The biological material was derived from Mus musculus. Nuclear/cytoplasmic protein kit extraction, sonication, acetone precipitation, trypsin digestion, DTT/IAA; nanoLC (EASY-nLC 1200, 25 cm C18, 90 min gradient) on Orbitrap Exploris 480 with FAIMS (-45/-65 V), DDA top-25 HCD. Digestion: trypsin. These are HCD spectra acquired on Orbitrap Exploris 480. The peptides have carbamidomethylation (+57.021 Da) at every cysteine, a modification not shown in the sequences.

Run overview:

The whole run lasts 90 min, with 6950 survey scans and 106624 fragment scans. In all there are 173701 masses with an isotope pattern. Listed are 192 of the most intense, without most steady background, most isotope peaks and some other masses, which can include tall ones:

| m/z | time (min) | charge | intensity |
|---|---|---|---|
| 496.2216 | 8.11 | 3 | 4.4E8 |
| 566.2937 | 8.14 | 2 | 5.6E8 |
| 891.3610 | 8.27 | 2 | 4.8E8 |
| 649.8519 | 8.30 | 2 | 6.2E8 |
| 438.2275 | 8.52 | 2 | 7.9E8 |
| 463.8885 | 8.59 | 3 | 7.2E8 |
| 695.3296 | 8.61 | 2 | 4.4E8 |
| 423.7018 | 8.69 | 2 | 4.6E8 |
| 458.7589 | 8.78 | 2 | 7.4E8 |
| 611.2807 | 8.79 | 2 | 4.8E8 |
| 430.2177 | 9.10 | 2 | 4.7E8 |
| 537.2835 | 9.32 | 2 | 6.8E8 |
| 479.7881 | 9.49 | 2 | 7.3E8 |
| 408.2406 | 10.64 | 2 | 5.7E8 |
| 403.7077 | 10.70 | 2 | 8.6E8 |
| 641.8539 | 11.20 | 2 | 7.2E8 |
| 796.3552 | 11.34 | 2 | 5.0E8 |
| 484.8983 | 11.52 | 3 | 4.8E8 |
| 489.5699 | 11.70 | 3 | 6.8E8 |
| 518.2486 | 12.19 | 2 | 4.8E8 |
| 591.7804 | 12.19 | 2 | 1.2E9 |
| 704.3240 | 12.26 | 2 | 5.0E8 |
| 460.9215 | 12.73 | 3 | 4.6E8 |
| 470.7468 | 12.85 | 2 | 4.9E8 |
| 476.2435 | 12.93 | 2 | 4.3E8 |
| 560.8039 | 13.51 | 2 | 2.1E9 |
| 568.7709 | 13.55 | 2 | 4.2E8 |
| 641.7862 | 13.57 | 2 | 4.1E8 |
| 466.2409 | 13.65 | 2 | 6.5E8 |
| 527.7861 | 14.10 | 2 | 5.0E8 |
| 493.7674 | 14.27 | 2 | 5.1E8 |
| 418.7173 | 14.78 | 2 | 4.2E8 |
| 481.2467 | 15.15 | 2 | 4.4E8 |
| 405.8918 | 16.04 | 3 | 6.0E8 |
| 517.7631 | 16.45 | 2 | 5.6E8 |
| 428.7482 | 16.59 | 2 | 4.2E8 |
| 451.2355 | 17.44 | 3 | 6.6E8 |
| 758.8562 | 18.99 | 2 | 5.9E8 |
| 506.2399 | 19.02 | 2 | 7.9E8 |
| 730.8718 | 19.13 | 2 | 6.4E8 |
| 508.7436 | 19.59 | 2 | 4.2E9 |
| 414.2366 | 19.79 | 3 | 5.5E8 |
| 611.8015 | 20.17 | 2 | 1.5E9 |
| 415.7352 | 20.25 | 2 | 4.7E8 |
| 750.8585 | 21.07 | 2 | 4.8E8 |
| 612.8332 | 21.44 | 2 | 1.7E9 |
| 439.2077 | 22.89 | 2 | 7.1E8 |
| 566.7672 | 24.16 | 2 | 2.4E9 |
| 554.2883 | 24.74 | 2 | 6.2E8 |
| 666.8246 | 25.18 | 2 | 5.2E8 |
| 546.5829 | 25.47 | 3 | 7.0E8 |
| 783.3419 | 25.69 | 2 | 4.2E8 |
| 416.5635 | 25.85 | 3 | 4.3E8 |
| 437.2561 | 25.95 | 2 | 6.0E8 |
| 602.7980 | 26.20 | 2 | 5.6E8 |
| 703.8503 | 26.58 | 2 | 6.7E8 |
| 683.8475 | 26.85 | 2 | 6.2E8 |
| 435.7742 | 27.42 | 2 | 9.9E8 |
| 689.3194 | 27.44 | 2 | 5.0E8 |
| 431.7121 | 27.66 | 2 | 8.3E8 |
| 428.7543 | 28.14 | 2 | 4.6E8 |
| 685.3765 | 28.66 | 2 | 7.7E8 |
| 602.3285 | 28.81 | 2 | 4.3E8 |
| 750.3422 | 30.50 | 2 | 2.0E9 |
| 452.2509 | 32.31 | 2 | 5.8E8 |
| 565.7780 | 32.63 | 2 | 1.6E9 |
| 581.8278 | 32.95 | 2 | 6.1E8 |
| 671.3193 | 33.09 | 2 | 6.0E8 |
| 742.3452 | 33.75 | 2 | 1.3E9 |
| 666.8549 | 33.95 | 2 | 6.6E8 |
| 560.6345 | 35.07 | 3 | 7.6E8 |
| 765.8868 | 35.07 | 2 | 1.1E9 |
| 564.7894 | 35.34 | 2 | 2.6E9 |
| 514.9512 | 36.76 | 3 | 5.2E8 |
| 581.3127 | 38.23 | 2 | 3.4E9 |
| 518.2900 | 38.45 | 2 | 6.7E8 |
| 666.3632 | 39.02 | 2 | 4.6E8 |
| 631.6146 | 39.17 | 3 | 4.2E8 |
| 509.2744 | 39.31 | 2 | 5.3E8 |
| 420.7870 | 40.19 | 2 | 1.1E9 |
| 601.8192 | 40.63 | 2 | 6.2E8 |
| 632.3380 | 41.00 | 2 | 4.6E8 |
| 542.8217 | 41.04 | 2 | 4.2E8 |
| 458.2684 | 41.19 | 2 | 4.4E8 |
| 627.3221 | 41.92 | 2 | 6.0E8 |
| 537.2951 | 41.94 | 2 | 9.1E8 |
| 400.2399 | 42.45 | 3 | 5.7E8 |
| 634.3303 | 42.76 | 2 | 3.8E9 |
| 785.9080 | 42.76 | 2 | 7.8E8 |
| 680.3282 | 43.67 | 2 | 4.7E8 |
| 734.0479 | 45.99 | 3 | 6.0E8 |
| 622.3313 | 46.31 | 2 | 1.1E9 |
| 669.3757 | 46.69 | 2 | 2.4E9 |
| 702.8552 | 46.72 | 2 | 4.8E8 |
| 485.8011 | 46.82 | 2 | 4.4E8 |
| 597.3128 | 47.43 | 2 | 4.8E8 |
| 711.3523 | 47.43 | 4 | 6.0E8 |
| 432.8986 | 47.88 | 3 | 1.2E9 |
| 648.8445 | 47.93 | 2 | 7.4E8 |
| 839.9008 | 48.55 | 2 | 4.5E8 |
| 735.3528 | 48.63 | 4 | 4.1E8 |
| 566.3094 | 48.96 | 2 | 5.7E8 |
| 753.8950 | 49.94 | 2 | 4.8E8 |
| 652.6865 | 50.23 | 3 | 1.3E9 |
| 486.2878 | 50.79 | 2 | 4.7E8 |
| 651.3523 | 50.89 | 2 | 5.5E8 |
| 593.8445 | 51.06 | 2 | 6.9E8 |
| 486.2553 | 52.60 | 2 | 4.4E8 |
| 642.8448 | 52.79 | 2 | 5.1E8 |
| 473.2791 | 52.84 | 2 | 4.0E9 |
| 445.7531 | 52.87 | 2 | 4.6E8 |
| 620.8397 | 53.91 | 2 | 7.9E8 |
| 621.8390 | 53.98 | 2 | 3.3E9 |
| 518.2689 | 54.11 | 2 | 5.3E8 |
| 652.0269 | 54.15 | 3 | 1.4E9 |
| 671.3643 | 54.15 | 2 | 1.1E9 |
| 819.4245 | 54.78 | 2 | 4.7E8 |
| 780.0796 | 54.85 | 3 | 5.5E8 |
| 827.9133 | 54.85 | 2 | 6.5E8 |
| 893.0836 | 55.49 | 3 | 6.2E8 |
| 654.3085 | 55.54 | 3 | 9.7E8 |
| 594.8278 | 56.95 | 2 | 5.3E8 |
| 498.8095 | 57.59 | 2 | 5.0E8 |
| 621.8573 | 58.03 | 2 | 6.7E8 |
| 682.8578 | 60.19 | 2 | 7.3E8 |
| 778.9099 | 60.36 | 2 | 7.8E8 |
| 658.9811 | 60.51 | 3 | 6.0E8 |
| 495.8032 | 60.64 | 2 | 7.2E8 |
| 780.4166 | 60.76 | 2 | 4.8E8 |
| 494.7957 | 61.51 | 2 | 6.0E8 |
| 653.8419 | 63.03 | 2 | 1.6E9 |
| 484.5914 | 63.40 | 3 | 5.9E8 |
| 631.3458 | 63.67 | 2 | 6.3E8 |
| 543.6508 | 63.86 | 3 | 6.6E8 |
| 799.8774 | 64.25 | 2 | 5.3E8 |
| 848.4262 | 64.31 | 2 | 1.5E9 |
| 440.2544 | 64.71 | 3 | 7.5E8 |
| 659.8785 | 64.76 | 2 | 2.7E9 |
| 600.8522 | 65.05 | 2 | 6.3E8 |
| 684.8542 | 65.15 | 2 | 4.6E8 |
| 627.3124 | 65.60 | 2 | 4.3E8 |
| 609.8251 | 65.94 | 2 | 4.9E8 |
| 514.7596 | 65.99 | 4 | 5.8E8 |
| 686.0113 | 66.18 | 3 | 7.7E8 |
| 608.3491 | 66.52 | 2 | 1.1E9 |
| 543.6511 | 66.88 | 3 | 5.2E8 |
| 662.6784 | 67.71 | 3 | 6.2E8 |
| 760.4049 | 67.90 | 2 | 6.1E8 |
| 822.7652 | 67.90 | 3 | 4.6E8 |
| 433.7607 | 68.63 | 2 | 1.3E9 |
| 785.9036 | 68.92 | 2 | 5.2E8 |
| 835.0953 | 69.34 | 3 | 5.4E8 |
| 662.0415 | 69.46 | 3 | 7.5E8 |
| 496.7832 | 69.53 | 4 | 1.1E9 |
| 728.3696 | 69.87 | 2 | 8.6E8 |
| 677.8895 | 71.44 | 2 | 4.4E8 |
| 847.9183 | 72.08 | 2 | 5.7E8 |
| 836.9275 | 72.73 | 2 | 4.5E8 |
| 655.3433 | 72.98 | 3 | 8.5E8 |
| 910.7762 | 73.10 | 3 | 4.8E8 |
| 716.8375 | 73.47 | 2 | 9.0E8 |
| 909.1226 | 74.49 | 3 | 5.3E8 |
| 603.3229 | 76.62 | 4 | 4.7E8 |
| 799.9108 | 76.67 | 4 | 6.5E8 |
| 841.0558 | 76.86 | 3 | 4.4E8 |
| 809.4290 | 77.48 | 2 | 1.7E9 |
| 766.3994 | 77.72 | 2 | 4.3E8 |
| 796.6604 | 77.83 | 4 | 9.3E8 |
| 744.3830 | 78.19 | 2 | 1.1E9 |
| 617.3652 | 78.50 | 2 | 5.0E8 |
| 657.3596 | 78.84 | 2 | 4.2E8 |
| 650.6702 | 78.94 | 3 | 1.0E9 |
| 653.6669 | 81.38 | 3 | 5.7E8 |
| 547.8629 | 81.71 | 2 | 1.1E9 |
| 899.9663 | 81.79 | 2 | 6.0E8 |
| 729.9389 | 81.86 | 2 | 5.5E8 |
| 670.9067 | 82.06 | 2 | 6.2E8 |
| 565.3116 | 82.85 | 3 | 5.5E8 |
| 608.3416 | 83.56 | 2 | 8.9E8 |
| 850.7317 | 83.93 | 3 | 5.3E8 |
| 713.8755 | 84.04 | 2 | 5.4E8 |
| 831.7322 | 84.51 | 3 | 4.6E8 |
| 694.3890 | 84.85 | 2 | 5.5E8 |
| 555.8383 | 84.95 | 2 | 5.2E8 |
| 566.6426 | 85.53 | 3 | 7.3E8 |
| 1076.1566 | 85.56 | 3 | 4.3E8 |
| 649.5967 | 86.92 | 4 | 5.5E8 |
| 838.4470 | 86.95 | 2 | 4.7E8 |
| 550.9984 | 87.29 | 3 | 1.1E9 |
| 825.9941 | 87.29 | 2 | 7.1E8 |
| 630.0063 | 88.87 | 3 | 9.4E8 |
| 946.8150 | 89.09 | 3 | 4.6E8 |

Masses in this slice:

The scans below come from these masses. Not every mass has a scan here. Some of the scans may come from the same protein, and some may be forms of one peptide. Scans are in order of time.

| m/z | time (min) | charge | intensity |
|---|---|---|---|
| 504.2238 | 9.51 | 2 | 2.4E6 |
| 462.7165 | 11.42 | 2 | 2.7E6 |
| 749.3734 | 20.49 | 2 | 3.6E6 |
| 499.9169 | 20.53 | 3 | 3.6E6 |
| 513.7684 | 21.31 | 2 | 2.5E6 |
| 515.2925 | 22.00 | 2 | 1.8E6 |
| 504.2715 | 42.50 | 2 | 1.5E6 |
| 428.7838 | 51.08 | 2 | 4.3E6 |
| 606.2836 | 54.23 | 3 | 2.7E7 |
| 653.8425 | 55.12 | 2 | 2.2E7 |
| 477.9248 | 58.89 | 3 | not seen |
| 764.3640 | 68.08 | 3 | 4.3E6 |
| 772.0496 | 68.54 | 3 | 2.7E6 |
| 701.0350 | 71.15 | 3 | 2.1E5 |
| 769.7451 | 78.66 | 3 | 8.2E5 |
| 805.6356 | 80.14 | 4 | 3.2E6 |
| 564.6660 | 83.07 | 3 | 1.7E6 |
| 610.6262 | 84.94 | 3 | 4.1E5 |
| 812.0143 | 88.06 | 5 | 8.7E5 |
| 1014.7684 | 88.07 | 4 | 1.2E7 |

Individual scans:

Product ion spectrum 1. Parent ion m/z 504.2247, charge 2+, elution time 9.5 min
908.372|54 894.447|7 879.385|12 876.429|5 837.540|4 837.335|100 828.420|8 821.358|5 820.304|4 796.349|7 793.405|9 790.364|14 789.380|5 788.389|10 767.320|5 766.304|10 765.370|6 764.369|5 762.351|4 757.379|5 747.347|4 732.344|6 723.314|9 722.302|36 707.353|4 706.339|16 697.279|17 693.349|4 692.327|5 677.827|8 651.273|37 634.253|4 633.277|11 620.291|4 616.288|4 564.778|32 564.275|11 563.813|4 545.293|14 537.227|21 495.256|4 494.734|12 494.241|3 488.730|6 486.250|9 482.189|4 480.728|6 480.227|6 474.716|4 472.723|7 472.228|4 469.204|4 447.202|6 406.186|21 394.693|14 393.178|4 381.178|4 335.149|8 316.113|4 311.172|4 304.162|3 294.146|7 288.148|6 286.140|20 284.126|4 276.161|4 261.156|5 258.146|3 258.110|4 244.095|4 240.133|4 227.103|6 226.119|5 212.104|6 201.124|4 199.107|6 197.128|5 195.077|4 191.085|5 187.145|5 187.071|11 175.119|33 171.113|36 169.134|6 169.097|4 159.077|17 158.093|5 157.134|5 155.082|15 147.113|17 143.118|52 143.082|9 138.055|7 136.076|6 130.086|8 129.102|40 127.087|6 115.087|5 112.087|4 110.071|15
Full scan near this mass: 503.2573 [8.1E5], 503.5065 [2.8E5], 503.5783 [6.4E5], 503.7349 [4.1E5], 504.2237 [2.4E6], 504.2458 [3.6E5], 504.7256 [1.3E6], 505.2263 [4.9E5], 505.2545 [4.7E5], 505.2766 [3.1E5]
Best match: VADANMACR
Chance of being right: 99%
From: Integrator complex subunit 1 (Ints1, Q6P4S8)
Ion assignments: 175.119 -> y1; 335.149 -> y2; 406.186 -> y3; 537.227 -> y4; 651.273 -> y5; 722.302 -> y6; 837.335 -> y7; 908.372 -> y8; 171.113 -> b2; 286.140 -> b3; 158.093 -> y1-NH3; 820.304 -> y7-NH3; 143.118 -> a2; 258.146 -> a3; 159.077 -> AD-CO internal; 187.071 -> AD internal; 258.110 -> ADA internal; 112.087 -> Imm-R-NH3

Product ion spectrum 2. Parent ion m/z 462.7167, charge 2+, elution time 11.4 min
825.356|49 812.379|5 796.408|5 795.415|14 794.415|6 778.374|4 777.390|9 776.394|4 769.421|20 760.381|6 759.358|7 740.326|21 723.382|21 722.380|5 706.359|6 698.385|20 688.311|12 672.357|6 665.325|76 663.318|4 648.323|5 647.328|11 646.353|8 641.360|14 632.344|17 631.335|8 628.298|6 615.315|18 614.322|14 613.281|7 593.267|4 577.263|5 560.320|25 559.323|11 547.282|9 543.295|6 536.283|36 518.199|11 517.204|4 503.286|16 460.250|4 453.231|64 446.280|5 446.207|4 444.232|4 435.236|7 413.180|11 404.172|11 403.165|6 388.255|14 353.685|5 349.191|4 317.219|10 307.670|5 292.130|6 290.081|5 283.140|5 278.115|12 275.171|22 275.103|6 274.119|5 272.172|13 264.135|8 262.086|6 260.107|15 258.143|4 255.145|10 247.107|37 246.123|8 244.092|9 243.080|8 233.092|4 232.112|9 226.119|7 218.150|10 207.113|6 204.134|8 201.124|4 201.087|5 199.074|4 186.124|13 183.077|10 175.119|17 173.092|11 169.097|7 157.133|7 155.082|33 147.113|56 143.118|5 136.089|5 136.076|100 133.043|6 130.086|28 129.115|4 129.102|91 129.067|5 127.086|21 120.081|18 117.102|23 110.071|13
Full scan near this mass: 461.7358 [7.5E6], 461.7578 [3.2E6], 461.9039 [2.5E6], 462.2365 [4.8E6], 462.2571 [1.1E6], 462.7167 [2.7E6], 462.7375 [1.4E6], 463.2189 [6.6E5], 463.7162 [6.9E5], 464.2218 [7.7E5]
Best match: VCETYPR
Chance of being right: 99%
From: Phosphatidylinositol-3,5-bisphosphate 3-phosphatase MTMR6 (Mtmr6, Q8VE11)
Ion assignments: 175.119 -> y1; 272.172 -> y2; 435.236 -> y3; 536.283 -> y4; 665.325 -> y5; 825.356 -> y6; 413.180 -> y6^2; 260.107 -> b2; 255.145 -> y2-NH3; 404.172 -> y6-H2O^2; 232.112 -> a2; 129.115 -> Imm-R; 133.043 -> Imm-C(cam); 136.076 -> Imm-Y
Likely interfering peptide: GPAGPSGPVGK/2 at m/z 462.25, with 147.113 -> y1; 155.082 -> b2; 204.134 -> y2; 226.119 -> b3; 283.140 -> b4; 641.360 -> y7; 698.385 -> y8; 769.421 -> y9; 777.390 -> b10

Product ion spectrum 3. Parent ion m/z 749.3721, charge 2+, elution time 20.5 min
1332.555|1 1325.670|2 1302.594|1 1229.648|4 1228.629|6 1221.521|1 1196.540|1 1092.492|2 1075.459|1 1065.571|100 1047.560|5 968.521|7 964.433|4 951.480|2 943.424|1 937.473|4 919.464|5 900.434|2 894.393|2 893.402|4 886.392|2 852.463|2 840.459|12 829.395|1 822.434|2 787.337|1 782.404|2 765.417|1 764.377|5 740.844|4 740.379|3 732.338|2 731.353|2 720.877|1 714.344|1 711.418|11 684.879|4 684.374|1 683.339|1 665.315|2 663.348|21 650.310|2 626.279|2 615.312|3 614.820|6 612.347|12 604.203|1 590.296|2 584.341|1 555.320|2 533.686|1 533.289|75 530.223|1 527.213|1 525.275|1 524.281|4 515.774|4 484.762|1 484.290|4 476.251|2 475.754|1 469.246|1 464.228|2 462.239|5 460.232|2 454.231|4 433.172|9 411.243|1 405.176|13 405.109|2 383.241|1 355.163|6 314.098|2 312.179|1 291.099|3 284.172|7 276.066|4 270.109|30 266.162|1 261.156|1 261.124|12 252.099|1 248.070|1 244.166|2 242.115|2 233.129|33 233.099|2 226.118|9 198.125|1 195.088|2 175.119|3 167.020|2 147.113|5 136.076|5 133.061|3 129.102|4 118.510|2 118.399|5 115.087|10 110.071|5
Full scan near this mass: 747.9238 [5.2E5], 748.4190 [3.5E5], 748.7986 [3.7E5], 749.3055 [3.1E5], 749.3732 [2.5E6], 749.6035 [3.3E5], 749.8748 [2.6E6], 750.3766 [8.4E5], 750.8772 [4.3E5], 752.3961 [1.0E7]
Best match: GDPYPQEVGATVHK
Chance of being right: 99%
From: Ferrochelatase, mitochondrial (Fech, P22315)
Ion assignments: 147.113 -> y1; 284.172 -> y2; 383.241 -> y3; 484.290 -> y4; 555.320 -> y5; 612.347 -> y6; 711.418 -> y7; 840.459 -> y8; 968.521 -> y9; 484.762 -> y9^2; 1065.571 -> y10; 533.289 -> y10^2; 1228.629 -> y11; 614.820 -> y11^2; 1325.670 -> y12; 663.348 -> y12^2; 270.109 -> b3; 433.172 -> b4; 530.223 -> b5; 787.337 -> b7; 886.392 -> b8; 943.424 -> b9; 129.102 -> y1-H2O; 266.162 -> y2-H2O; 951.480 -> y9-NH3; 475.754 -> y9-H2O^2; 476.251 -> y9-NH3^2; 1047.560 -> y10-H2O; 524.281 -> y10-H2O^2; 252.099 -> b3-H2O; 242.115 -> a3; 405.176 -> a4; 198.125 -> PQ-CO internal; 226.118 -> PQ internal; 233.129 -> PY-CO internal; 261.124 -> PY internal; 355.163 -> PQE internal; 454.231 -> PQEV internal; 714.344 -> PYPQEV internal; 110.071 -> Imm-H; 136.076 -> Imm-Y

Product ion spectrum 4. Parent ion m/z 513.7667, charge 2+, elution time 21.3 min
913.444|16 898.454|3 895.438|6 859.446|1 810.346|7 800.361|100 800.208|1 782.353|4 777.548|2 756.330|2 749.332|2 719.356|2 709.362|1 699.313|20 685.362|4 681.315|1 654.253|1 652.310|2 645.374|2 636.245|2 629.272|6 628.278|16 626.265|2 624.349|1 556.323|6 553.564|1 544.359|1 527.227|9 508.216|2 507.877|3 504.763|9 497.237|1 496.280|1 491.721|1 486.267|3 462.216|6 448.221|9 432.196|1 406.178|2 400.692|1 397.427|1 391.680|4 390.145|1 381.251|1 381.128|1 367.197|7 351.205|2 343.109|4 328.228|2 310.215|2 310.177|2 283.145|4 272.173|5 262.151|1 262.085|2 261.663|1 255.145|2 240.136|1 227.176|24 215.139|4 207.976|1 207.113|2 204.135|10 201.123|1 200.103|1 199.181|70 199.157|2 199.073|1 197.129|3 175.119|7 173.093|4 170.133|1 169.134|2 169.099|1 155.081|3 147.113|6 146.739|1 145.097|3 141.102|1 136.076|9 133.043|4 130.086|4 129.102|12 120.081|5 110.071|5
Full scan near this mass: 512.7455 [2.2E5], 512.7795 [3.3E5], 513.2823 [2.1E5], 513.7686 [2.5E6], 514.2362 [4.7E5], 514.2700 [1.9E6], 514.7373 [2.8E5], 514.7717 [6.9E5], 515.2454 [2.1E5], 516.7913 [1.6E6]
Best match: LLTATCGYK
Chance of being right: 99%
From: Integrator complex subunit 1 (Ints1, Q6P4S8)
Ion assignments: 147.113 -> y1; 310.177 -> y2; 367.197 -> y3; 527.227 -> y4; 628.278 -> y5; 699.313 -> y6; 800.361 -> y7; 913.444 -> y8; 227.176 -> b2; 328.228 -> b3; 129.102 -> y1-H2O; 130.086 -> y1-NH3; 782.353 -> y7-H2O; 391.680 -> y7-H2O^2; 895.438 -> y8-H2O; 448.221 -> y8-H2O^2; 310.215 -> b3-H2O; 381.251 -> b4-H2O; 199.181 -> a2; 504.763 -> precursor-H2O^2; 145.097 -> TA-CO internal; 155.081 -> TA-H2O internal; 173.093 -> TA internal; 197.129 -> LT-H2O internal; 215.139 -> LT internal; 262.085 -> TC internal; 390.145 -> ATCG internal; 133.043 -> Imm-C(cam); 136.076 -> Imm-Y

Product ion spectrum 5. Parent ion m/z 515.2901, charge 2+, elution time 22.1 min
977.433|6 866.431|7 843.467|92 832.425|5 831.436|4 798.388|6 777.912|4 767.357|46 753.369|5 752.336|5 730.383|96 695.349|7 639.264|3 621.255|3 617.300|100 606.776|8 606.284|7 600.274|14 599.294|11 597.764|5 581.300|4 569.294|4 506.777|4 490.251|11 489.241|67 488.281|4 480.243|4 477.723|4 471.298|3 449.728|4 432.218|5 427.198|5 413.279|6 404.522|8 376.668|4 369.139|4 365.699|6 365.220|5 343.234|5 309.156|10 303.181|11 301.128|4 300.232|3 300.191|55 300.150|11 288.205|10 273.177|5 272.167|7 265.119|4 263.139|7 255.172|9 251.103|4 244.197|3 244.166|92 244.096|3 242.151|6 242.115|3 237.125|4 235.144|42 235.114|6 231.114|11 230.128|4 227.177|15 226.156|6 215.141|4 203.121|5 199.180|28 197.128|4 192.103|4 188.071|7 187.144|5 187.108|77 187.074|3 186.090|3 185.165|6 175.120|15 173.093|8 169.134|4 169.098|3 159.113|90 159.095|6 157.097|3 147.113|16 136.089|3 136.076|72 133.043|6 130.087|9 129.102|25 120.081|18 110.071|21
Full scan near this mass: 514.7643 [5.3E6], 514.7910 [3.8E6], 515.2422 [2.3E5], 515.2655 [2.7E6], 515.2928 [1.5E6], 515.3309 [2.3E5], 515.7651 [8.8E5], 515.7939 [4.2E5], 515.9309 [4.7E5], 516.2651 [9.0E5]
Best match: SVLLQGEGAR
Chance of being right: 99%
From: Integrator complex subunit 1 (Ints1, Q6P4S8)
Ion assignments: 175.120 -> y1; 303.181 -> y3; 432.218 -> y4; 489.241 -> y5; 617.300 -> y6; 309.156 -> y6^2; 730.383 -> y7; 365.699 -> y7^2; 843.467 -> y8; 187.108 -> b2; 300.191 -> b3; 413.279 -> b4; 599.294 -> y6-H2O; 600.274 -> y6-NH3; 300.150 -> y6-H2O^2; 169.098 -> b2-H2O; 159.113 -> a2; 506.777 -> precursor-NH3^2; 199.180 -> LL-CO internal; 227.177 -> LL internal; 242.151 -> LQ internal

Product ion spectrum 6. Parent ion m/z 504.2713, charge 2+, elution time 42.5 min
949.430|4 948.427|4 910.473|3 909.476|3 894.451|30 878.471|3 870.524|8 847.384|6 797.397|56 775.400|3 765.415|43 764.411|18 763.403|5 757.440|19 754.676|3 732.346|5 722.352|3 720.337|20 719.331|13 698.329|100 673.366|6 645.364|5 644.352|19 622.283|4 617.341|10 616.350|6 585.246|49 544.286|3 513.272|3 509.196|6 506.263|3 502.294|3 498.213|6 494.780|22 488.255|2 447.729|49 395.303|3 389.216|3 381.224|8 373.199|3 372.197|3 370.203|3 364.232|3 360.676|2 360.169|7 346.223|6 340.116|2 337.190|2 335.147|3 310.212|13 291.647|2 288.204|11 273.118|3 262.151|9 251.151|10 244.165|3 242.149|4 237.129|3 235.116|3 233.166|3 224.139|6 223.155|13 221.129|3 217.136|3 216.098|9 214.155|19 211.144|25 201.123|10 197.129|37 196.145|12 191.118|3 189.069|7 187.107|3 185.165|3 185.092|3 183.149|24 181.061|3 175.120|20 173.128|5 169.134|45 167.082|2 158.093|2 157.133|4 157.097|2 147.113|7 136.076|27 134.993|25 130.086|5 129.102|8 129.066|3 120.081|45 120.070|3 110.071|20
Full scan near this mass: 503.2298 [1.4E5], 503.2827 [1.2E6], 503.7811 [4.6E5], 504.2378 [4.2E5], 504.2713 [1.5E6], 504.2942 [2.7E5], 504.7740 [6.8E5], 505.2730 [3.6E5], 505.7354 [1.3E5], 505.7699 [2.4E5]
Best match: LPVLSYCR
Chance of being right: 99%
From: Phosphatidylinositol-3,5-bisphosphate 3-phosphatase MTMR6 (Mtmr6, Q8VE11)
Ion assignments: 175.120 -> y1; 335.147 -> y2; 498.213 -> y3; 585.246 -> y4; 698.329 -> y5; 797.397 -> y6; 894.451 -> y7; 447.729 -> y7^2; 211.144 -> b2; 310.212 -> b3; 158.093 -> y1-NH3; 183.149 -> a2; 720.337 -> PVLSYC internal; 136.076 -> Imm-Y

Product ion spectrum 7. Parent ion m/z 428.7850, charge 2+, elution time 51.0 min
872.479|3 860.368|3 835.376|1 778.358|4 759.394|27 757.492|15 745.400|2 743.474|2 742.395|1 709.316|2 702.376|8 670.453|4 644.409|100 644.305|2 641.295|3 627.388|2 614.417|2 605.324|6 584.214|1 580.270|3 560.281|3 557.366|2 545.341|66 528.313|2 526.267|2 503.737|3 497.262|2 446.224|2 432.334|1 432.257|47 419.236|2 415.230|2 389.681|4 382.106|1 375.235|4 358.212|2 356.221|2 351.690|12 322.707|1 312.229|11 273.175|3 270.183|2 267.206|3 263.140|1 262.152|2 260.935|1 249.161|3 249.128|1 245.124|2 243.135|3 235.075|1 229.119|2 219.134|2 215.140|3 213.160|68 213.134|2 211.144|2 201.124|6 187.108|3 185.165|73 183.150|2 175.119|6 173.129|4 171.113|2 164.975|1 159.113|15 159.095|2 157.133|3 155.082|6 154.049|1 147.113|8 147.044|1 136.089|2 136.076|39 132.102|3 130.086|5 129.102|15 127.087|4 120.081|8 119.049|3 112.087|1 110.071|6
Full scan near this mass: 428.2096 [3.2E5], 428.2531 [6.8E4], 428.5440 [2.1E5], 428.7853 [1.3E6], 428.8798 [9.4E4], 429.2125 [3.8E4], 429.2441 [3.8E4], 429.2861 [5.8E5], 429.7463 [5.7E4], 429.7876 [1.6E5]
Best match: VLVIGLSR
Chance of being right: 99%
From: Integrator complex subunit 1 (Ints1, Q6P4S8)
Ion assignments: 175.119 -> y1; 262.152 -> y2; 375.235 -> y3; 432.257 -> y4; 545.341 -> y5; 273.175 -> y5^2; 644.409 -> y6; 322.707 -> y6^2; 757.492 -> y7; 213.160 -> b2; 312.229 -> b3; 245.124 -> y2-NH3; 358.212 -> y3-NH3; 415.230 -> y4-NH3; 528.313 -> y5-NH3; 627.388 -> y6-NH3; 185.165 -> a2; 171.113 -> IG internal; 173.129 -> LS-CO internal; 201.124 -> LS internal; 270.183 -> VIG internal; 112.087 -> Imm-R-NH3

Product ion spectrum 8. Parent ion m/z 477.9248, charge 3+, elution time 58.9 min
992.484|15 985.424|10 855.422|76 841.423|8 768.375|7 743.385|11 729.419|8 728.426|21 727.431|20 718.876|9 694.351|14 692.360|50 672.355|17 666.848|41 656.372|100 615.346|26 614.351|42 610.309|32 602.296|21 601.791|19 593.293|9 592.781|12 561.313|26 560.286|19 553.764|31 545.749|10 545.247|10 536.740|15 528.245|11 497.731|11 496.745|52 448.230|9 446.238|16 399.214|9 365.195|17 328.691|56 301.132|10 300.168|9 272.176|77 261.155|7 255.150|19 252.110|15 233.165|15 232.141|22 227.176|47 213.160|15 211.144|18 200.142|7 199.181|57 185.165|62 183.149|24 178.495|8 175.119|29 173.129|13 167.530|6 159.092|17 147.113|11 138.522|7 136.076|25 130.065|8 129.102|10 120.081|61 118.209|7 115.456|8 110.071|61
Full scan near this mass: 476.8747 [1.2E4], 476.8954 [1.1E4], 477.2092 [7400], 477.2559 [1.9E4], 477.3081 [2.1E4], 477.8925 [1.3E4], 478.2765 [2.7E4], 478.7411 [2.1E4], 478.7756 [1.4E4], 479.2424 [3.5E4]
Best match: VLLNHYMLCIR
Chance of being right: 99%
From: Integrator complex subunit 1 (Ints1, Q6P4S8)
Ion assignments: 175.119 -> y1; 448.230 -> y3; 561.313 -> y4; 692.360 -> y5; 855.422 -> y6; 992.484 -> y7; 496.745 -> y7^2; 553.764 -> y8^2; 610.309 -> y9^2; 666.848 -> y10^2; 213.160 -> b2; 545.247 -> y8-NH3^2; 601.791 -> y9-NH3^2; 185.165 -> a2; 365.195 -> LNH internal; 110.071 -> Imm-H; 136.076 -> Imm-Y; 545.749 -> y8-NH3^2 isotope; 602.296 -> y9-NH3^2 isotope

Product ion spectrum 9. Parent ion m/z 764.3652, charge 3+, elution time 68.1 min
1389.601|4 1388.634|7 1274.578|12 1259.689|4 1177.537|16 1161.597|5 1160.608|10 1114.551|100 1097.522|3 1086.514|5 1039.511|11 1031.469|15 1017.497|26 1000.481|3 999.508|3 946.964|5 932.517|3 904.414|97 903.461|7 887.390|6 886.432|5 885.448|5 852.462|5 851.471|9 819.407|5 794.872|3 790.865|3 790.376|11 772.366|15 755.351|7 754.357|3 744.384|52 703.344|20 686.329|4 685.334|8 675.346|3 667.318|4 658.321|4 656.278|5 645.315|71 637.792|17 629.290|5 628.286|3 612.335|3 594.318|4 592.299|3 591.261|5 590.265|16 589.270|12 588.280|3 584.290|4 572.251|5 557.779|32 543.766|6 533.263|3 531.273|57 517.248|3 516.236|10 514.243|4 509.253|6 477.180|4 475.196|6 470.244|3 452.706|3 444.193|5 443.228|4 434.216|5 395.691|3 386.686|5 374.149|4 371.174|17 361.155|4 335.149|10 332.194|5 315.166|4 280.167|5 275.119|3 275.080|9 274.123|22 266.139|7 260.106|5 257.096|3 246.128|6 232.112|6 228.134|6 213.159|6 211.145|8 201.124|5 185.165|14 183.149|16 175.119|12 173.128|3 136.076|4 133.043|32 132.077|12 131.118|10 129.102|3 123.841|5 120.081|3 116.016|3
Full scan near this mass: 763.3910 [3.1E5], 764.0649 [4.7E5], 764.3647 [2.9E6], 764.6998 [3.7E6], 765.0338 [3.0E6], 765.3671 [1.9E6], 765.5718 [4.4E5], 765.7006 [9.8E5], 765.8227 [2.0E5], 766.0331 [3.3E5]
Best match: LCSTQLSLNCPLCVNPVCR
Chance of being right: 99%
From: Ferrochelatase, mitochondrial (Fech, P22315)
Ion assignments: 175.119 -> y1; 335.149 -> y2; 434.216 -> y3; 531.273 -> y4; 266.139 -> y4^2; 645.315 -> y5; 744.384 -> y6; 904.414 -> y7; 452.706 -> y7^2; 509.253 -> y8^2; 1114.551 -> y9; 557.779 -> y9^2; 637.792 -> y10^2; 1388.634 -> y11; 794.872 -> y13^2; 274.123 -> b2; 361.155 -> b3; 590.265 -> b5; 703.344 -> b6; 790.376 -> b7; 903.461 -> b8; 1017.497 -> b9; 1177.537 -> b10; 1274.578 -> b11; 514.243 -> y4-NH3; 628.286 -> y5-NH3; 887.390 -> y7-NH3; 1097.522 -> y9-NH3; 444.193 -> b4-H2O; 572.251 -> b5-H2O; 685.334 -> b6-H2O; 772.366 -> b7-H2O; 885.448 -> b8-H2O; 886.432 -> b8-NH3; 1000.481 -> b9-NH3; 246.128 -> a2; 675.346 -> a6; 173.128 -> LS-CO internal; 183.149 -> PL-CO internal; 201.124 -> LS internal; 211.145 -> PL internal; 228.134 -> LN internal; 232.112 -> CV-CO internal; 260.106 -> CV internal; 275.080 -> NC internal; 315.166 -> SLN internal; 371.174 -> CPL internal; 374.149 -> CVN internal; 470.244 -> PLCV internal; 475.196 -> SLNC internal; 477.180 -> CSTQ internal; 584.290 -> PLCVN internal; 133.043 -> Imm-C(cam)

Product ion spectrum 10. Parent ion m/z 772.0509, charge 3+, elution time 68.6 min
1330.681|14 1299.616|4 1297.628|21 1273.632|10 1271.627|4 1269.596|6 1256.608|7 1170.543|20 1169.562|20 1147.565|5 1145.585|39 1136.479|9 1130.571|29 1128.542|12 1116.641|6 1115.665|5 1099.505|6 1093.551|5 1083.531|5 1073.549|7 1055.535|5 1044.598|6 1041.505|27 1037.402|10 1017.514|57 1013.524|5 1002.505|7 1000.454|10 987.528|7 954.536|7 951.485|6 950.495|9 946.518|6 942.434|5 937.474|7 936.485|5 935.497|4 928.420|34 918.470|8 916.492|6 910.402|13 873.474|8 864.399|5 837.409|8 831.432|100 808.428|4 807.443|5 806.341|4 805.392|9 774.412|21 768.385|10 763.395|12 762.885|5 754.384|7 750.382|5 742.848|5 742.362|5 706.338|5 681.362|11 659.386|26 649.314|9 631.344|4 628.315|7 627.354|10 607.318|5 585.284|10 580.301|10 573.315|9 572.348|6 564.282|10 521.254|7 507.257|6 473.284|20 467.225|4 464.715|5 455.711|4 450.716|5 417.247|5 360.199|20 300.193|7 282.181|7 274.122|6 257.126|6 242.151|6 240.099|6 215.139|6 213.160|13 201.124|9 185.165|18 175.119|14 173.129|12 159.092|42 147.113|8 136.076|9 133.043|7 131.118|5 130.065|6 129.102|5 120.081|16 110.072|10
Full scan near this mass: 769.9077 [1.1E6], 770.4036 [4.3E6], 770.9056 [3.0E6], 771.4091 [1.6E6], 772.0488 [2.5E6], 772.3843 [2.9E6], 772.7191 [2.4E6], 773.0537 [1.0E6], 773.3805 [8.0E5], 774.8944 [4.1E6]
Best match: VTEHLTSCIQQWGDSVLGQR
Chance of being right: 99%
From: Integrator complex subunit 1 (Ints1, Q6P4S8)
Ion assignments: 175.119 -> y1; 360.199 -> y3; 473.284 -> y4; 572.348 -> y5; 659.386 -> y6; 774.412 -> y7; 831.432 -> y8; 1017.514 -> y9; 1273.632 -> y11; 201.124 -> b2; 467.225 -> b4; 681.362 -> b6; 768.385 -> b7; 928.420 -> b8; 464.715 -> b8^2; 1041.505 -> b9; 521.254 -> b9^2; 1169.562 -> b10; 585.284 -> b10^2; 1297.628 -> b11; 649.314 -> b11^2; 742.362 -> b12^2; 1128.542 -> y10-NH3; 564.282 -> y10-H2O^2; 1256.608 -> y11-NH3; 628.315 -> y11-H2O^2; 750.382 -> b7-H2O; 910.402 -> b8-H2O; 455.711 -> b8-H2O^2; 173.129 -> a2; 185.165 -> VL-CO internal; 213.160 -> VL internal; 215.139 -> LT internal; 242.151 -> IQ internal; 257.126 -> QQ internal; 274.122 -> CI internal; 282.181 -> SVL-H2O internal; 300.193 -> SVL internal; 110.072 -> Imm-H; 133.043 -> Imm-C(cam); 159.092 -> Imm-W

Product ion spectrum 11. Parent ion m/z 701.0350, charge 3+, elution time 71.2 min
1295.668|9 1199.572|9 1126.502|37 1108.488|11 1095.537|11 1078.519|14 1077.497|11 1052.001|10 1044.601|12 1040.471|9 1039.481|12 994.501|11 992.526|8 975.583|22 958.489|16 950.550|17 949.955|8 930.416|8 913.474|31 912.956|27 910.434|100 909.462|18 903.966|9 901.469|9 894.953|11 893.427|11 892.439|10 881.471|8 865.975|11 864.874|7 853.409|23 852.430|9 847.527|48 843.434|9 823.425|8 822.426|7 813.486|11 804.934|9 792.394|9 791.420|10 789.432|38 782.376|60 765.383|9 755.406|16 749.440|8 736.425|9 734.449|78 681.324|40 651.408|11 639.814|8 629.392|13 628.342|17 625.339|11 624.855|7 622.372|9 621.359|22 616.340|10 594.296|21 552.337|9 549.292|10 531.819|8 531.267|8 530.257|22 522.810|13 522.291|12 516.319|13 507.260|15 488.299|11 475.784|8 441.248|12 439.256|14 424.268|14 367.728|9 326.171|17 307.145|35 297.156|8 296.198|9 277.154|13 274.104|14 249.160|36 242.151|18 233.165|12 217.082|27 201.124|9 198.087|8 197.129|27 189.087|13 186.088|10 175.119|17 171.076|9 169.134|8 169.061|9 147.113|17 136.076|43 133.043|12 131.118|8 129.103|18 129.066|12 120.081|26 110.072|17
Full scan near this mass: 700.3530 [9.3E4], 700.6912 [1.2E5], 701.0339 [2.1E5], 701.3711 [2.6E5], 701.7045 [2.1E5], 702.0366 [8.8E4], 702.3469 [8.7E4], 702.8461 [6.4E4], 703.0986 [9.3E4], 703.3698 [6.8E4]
Best match: VPVPEVLLQSEGATSSSICK
Chance of being right: 99%
From: Integrator complex subunit 1 (Ints1, Q6P4S8)
Ion assignments: 147.113 -> y1; 307.145 -> y2; 507.260 -> y4; 594.296 -> y5; 681.324 -> y6; 782.376 -> y7; 853.409 -> y8; 910.434 -> y9; 1039.481 -> y10; 1126.502 -> y11; 197.129 -> b2; 296.198 -> b3; 522.291 -> b5; 621.359 -> b6; 734.449 -> b7; 847.527 -> b8; 975.583 -> b9; 129.103 -> y1-H2O; 1108.488 -> y11-H2O; 894.953 -> y17-NH3^2; 992.526 -> y19-H2O^2; 1044.601 -> b10-H2O; 169.134 -> a2; 274.104 -> SEG internal; 326.171 -> VPE internal; 439.256 -> PEVL internal; 552.337 -> PEVLL internal; 133.043 -> Imm-C(cam)

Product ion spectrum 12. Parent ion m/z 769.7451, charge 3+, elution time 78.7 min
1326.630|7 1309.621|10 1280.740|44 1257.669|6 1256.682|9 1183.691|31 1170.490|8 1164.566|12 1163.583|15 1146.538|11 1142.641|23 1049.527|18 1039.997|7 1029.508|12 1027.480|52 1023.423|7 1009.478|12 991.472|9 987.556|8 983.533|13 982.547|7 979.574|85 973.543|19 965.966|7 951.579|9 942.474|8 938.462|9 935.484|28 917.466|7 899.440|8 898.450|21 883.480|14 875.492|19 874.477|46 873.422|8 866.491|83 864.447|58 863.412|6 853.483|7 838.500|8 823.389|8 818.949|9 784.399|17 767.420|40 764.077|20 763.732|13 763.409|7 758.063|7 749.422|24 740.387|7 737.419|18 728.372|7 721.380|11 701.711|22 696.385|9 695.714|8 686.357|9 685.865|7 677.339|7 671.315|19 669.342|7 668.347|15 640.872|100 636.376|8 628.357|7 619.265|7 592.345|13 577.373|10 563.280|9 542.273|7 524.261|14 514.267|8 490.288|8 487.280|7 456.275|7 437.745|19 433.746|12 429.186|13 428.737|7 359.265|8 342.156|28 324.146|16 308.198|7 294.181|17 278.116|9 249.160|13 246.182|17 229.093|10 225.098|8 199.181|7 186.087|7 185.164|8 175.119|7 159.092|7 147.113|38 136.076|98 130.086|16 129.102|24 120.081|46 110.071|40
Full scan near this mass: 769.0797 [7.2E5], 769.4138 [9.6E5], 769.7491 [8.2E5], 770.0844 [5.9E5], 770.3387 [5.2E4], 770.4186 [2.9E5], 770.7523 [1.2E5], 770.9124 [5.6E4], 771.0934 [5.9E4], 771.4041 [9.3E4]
Best match: GFHSIELNEPPLVHTAASLFK
Chance of being right: 99%
From: Proteasome subunit beta type-6 (Psmb6, Q60692)
Ion assignments: 147.113 -> y1; 294.181 -> y2; 636.376 -> y6; 737.419 -> y7; 874.477 -> y8; 437.745 -> y8^2; 973.543 -> y9; 487.280 -> y9^2; 1183.691 -> y11; 592.345 -> y11^2; 1280.740 -> y12; 640.872 -> y12^2; 818.949 -> y15^2; 883.480 -> y16^2; 983.533 -> y18^2; 701.711 -> y19^3; 342.156 -> b3; 429.186 -> b4; 542.273 -> b5; 671.315 -> b6; 784.399 -> b7; 898.450 -> b8; 1027.480 -> b9; 129.102 -> y1-H2O; 130.086 -> y1-NH3; 428.737 -> y8-H2O^2; 696.385 -> y13-H2O^2; 324.146 -> b3-H2O; 524.261 -> b5-H2O; 1009.478 -> b9-H2O; 942.474 -> b18-NH3^2; 763.732 -> precursor-H2O^3; 764.077 -> precursor-NH3^3; 225.098 -> HS internal; 308.198 -> PPL internal; 110.071 -> Imm-H; 120.081 -> Imm-F

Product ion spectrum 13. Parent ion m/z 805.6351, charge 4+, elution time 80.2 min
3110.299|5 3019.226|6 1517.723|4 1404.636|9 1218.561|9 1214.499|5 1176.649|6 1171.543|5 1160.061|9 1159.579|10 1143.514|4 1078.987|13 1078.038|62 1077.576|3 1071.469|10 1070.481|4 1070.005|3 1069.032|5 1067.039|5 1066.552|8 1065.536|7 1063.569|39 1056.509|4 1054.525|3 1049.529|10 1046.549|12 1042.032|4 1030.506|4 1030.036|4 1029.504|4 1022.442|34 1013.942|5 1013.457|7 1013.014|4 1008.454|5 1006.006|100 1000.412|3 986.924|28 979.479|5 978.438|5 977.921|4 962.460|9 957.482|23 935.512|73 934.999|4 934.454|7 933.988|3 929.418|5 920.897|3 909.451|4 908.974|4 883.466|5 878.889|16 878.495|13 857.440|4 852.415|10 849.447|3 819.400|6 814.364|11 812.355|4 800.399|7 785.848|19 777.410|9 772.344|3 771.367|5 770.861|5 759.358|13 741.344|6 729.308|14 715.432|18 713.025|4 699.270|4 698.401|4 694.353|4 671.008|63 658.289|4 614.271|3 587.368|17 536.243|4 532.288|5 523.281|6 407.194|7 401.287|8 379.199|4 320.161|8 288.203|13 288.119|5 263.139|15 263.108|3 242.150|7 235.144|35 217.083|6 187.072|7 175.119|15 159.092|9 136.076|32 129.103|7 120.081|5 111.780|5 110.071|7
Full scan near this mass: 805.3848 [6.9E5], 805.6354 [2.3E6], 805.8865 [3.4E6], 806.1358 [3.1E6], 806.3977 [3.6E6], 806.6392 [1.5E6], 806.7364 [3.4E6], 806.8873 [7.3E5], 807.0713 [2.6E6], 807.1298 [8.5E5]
Best match: DKEEKEPPMEEDIGETDALQGYQWLLR
Chance of being right: 99%
From: Integrator complex subunit 1 (Ints1, Q6P4S8)
Ion assignments: 175.119 -> y1; 288.203 -> y2; 401.287 -> y3; 587.368 -> y4; 715.432 -> y5; 878.495 -> y6; 935.512 -> y7; 1063.569 -> y8; 532.288 -> y8^2; 1176.649 -> y9; 759.358 -> b6; 729.308 -> b12^2; 785.848 -> b13^2; 814.364 -> b14^2; 878.889 -> b15^2; 929.418 -> b16^2; 986.924 -> b17^2; 658.289 -> b17^3; 1022.442 -> b18^2; 1078.987 -> b19^2; 1171.543 -> b21^2; 698.401 -> y5-NH3; 1046.549 -> y8-NH3; 741.344 -> b6-H2O; 920.897 -> b16-NH3^2; 977.921 -> b17-H2O^2; 1013.942 -> b18-NH3^2; 1070.481 -> b19-NH3^2; 187.072 -> GE internal; 217.083 -> TD internal; 242.150 -> LQ internal; 288.119 -> GET internal; 699.270 -> PPMEED internal; 136.076 -> Imm-Y; 159.092 -> Imm-W
Likely interfering peptide: VYGSPPISVLWFHDGNEISSGR/3 at m/z 806.40, with 263.139 -> b2; 320.161 -> b3; 407.194 -> b4; 819.400 -> y8; 1218.561 -> y11; 1404.636 -> y12; 1517.723 -> y13

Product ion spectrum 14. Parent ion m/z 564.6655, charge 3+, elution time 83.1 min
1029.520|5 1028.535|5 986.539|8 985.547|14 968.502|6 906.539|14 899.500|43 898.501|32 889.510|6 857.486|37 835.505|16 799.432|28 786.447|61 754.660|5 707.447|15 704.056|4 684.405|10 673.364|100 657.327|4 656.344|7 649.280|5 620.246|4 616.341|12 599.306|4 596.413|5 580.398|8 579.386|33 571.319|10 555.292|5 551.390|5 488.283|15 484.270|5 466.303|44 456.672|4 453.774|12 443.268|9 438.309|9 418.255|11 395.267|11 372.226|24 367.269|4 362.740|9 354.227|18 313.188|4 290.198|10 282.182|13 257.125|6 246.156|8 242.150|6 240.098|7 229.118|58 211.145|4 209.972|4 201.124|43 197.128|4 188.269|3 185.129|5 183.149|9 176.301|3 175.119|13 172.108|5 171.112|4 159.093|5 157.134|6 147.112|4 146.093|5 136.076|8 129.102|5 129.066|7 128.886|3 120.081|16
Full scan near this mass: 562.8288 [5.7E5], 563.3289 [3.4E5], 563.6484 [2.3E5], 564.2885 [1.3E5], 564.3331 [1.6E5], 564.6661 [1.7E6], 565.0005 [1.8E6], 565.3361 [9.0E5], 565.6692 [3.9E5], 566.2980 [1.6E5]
Best match: PLALALQQALGQELAR
Chance of being right: 99%
From: Integrator complex subunit 1 (Ints1, Q6P4S8)
Ion assignments: 175.119 -> y1; 246.156 -> y2; 488.283 -> y4; 616.341 -> y5; 673.364 -> y6; 786.447 -> y7; 857.486 -> y8; 985.547 -> y9; 211.145 -> b2; 282.182 -> b3; 395.267 -> b4; 466.303 -> b5; 579.386 -> b6; 707.447 -> b7; 835.505 -> b8; 906.539 -> b9; 656.344 -> y6-NH3; 484.270 -> y9-H2O^2; 889.510 -> b9-NH3; 183.149 -> a2; 367.269 -> a4; 438.309 -> a5; 551.390 -> a6; 157.134 -> LA-CO internal; 171.112 -> LG internal; 185.129 -> LA internal; 242.150 -> LQ internal; 257.125 -> QQ internal; 313.188 -> ALQ internal

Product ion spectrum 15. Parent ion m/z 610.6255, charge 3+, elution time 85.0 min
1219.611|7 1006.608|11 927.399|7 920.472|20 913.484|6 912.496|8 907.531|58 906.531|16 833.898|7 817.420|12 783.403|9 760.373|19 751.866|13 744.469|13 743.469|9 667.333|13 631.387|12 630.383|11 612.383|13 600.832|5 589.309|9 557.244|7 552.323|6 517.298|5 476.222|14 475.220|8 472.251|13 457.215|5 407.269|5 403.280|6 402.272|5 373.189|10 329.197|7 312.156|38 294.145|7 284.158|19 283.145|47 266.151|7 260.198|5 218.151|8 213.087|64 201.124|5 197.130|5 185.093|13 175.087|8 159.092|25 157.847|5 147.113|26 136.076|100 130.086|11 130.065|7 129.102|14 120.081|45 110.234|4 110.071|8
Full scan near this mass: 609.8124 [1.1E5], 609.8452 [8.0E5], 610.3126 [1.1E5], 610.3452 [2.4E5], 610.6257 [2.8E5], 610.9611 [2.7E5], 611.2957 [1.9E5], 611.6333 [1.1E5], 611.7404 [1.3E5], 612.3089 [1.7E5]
Best match: YFWNDAIHNFDFLK
Chance of being right: 99%
From: Polyamine-transporting ATPase 13A3 (Atp13a3, Q5XF89)
Ion assignments: 147.113 -> y1; 260.198 -> y2; 407.269 -> y3; 783.403 -> y6; 920.472 -> y7; 1219.611 -> y10; 667.333 -> y11^2; 760.373 -> y12^2; 833.898 -> y13^2; 129.102 -> y1-H2O; 130.086 -> y1-NH3; 751.866 -> y12-NH3^2; 283.145 -> a2; 110.071 -> Imm-H; 120.081 -> Imm-F; 136.076 -> Imm-Y; 159.092 -> Imm-W

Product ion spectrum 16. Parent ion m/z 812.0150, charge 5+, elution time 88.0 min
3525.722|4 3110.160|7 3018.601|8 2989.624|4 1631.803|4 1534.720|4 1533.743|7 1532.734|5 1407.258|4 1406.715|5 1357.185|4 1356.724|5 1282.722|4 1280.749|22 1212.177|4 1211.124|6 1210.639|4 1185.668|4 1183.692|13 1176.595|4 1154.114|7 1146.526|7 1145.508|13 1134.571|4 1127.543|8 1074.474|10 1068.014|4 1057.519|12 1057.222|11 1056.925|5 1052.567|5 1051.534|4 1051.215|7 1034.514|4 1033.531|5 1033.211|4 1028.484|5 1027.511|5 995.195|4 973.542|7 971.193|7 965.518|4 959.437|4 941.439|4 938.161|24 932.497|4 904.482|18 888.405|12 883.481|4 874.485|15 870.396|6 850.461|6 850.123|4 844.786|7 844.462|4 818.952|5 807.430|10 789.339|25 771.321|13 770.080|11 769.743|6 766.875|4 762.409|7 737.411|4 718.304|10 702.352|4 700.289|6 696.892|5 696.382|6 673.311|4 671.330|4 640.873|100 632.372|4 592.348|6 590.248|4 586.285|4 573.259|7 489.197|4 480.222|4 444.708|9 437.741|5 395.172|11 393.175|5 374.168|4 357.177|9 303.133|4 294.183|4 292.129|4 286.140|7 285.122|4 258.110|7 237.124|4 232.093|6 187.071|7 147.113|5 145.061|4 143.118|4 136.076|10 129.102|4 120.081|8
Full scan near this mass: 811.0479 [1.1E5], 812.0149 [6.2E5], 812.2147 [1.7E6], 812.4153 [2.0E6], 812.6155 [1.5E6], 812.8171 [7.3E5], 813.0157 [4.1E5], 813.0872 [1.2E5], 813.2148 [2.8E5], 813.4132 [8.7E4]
Relative to scan 12, this peptide measures about 1748.83 Da heavier. Recurring here: that scan's y8^2, y9, y11, y11^2, y12, y12^2, y15^2 and y16^2.
Best match: SGSAADTQAVADAVTYQLGFHSIELNEPPLVHTAASLFK
Chance of being right: 99%
From: Proteasome subunit beta type-6 (Psmb6, Q60692)
Ion assignments: 147.113 -> y1; 294.183 -> y2; 737.411 -> y7; 874.485 -> y8; 437.741 -> y8^2; 973.542 -> y9; 1183.692 -> y11; 592.348 -> y11^2; 1280.749 -> y12; 640.873 -> y12^2; 762.409 -> y14^2; 818.952 -> y15^2; 883.481 -> y16^2; 1154.114 -> y21^2; 769.743 -> y21^3; 1210.639 -> y22^2; 807.430 -> y22^3; 850.123 -> y23^3; 904.482 -> y24^3; 1406.715 -> y25^2; 938.161 -> y25^3; 971.193 -> y26^3; 1033.211 -> y28^3; 145.061 -> b2; 232.093 -> b3; 303.133 -> b4; 374.168 -> b5; 489.197 -> b6; 590.248 -> b7; 718.304 -> b8; 789.339 -> b9; 888.405 -> b10; 959.437 -> b11; 1074.474 -> b12; 1145.508 -> b13; 129.102 -> y1-H2O; 696.382 -> y13-H2O^2; 696.892 -> y13-NH3^2; 285.122 -> b4-H2O; 700.289 -> b8-H2O; 771.321 -> b9-H2O; 870.396 -> b10-H2O; 941.439 -> b11-H2O; 1533.743 -> b30-NH3^2; 187.071 -> AD internal; 258.110 -> AAD internal; 286.140 -> VAD internal; 292.129 -> YQ internal; 357.177 -> ELN internal; 393.175 -> TYQ internal; 120.081 -> Imm-F; 136.076 -> Imm-Y; 770.080 -> y21^3 isotope; 850.461 -> y23^3 isotope

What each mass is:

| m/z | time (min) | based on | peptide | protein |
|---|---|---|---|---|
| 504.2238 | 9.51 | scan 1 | VADANMACR | Ints1 |
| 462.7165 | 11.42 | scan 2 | VCETYPR | Mtmr6 |
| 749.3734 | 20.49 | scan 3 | GDPYPQEVGATVHK | Fech |
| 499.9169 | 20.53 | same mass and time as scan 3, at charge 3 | GDPYPQEVGATVHK | Fech |
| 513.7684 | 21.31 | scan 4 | LLTATCGYK | Ints1 |
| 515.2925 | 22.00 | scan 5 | SVLLQGEGAR | Ints1 |
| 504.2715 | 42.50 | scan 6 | LPVLSYCR | Mtmr6 |
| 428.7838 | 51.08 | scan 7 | VLVIGLSR | Ints1 |
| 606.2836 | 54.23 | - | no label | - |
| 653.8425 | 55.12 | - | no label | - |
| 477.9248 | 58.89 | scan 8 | VLLNHYMLCIR | Ints1 |
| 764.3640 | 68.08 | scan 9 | LCSTQLSLNCPLCVNPVCR | Fech |
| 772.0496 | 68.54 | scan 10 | VTEHLTSCIQQWGDSVLGQR | Ints1 |
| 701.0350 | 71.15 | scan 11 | VPVPEVLLQSEGATSSSICK | Ints1 |
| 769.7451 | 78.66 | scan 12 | GFHSIELNEPPLVHTAASLFK | Psmb6 |
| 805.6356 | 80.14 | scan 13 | DKEEKEPPMEEDIGETDALQGYQWLLR | Ints1 |
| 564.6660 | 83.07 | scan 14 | PLALALQQALGQELAR | Ints1 |
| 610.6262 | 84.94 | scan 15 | YFWNDAIHNFDFLK | Atp13a3 |
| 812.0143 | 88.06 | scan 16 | SGSAADTQAVADAVTYQLGFHSIELNEPPLVHTAASLFK | Psmb6 |
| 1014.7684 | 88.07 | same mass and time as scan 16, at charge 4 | SGSAADTQAVADAVTYQLGFHSIELNEPPLVHTAASLFK | Psmb6 |

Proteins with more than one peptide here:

- Scans 1, 4, 5, 7, 8, 10, 11, 13 and 14: 9 peptides of Integrator complex subunit 1 (Ints1, Q6P4S8). These scans cover residues 265-274, 355-363, 420-430, 658-665, 1007-1033, 1377-1392, 1784-1803, 1820-1839 and 1864-1872 of its 2195 residues.
- Scans 2 and 6: 2 peptides of Phosphatidylinositol-3,5-bisphosphate 3-phosphatase MTMR6 (Mtmr6, Q8VE11). These scans cover residues 155-161 and 186-193 of its 617 residues.
- Scans 3 and 9: 2 peptides of Ferrochelatase, mitochondrial (Fech, P22315). These scans cover residues 272-285 and 393-411 of its 422 residues.
- Scans 12 and 16: 2 peptides of Proteasome subunit beta type-6 (Psmb6, Q60692). These scans cover residues 79-117 of its 238 residues.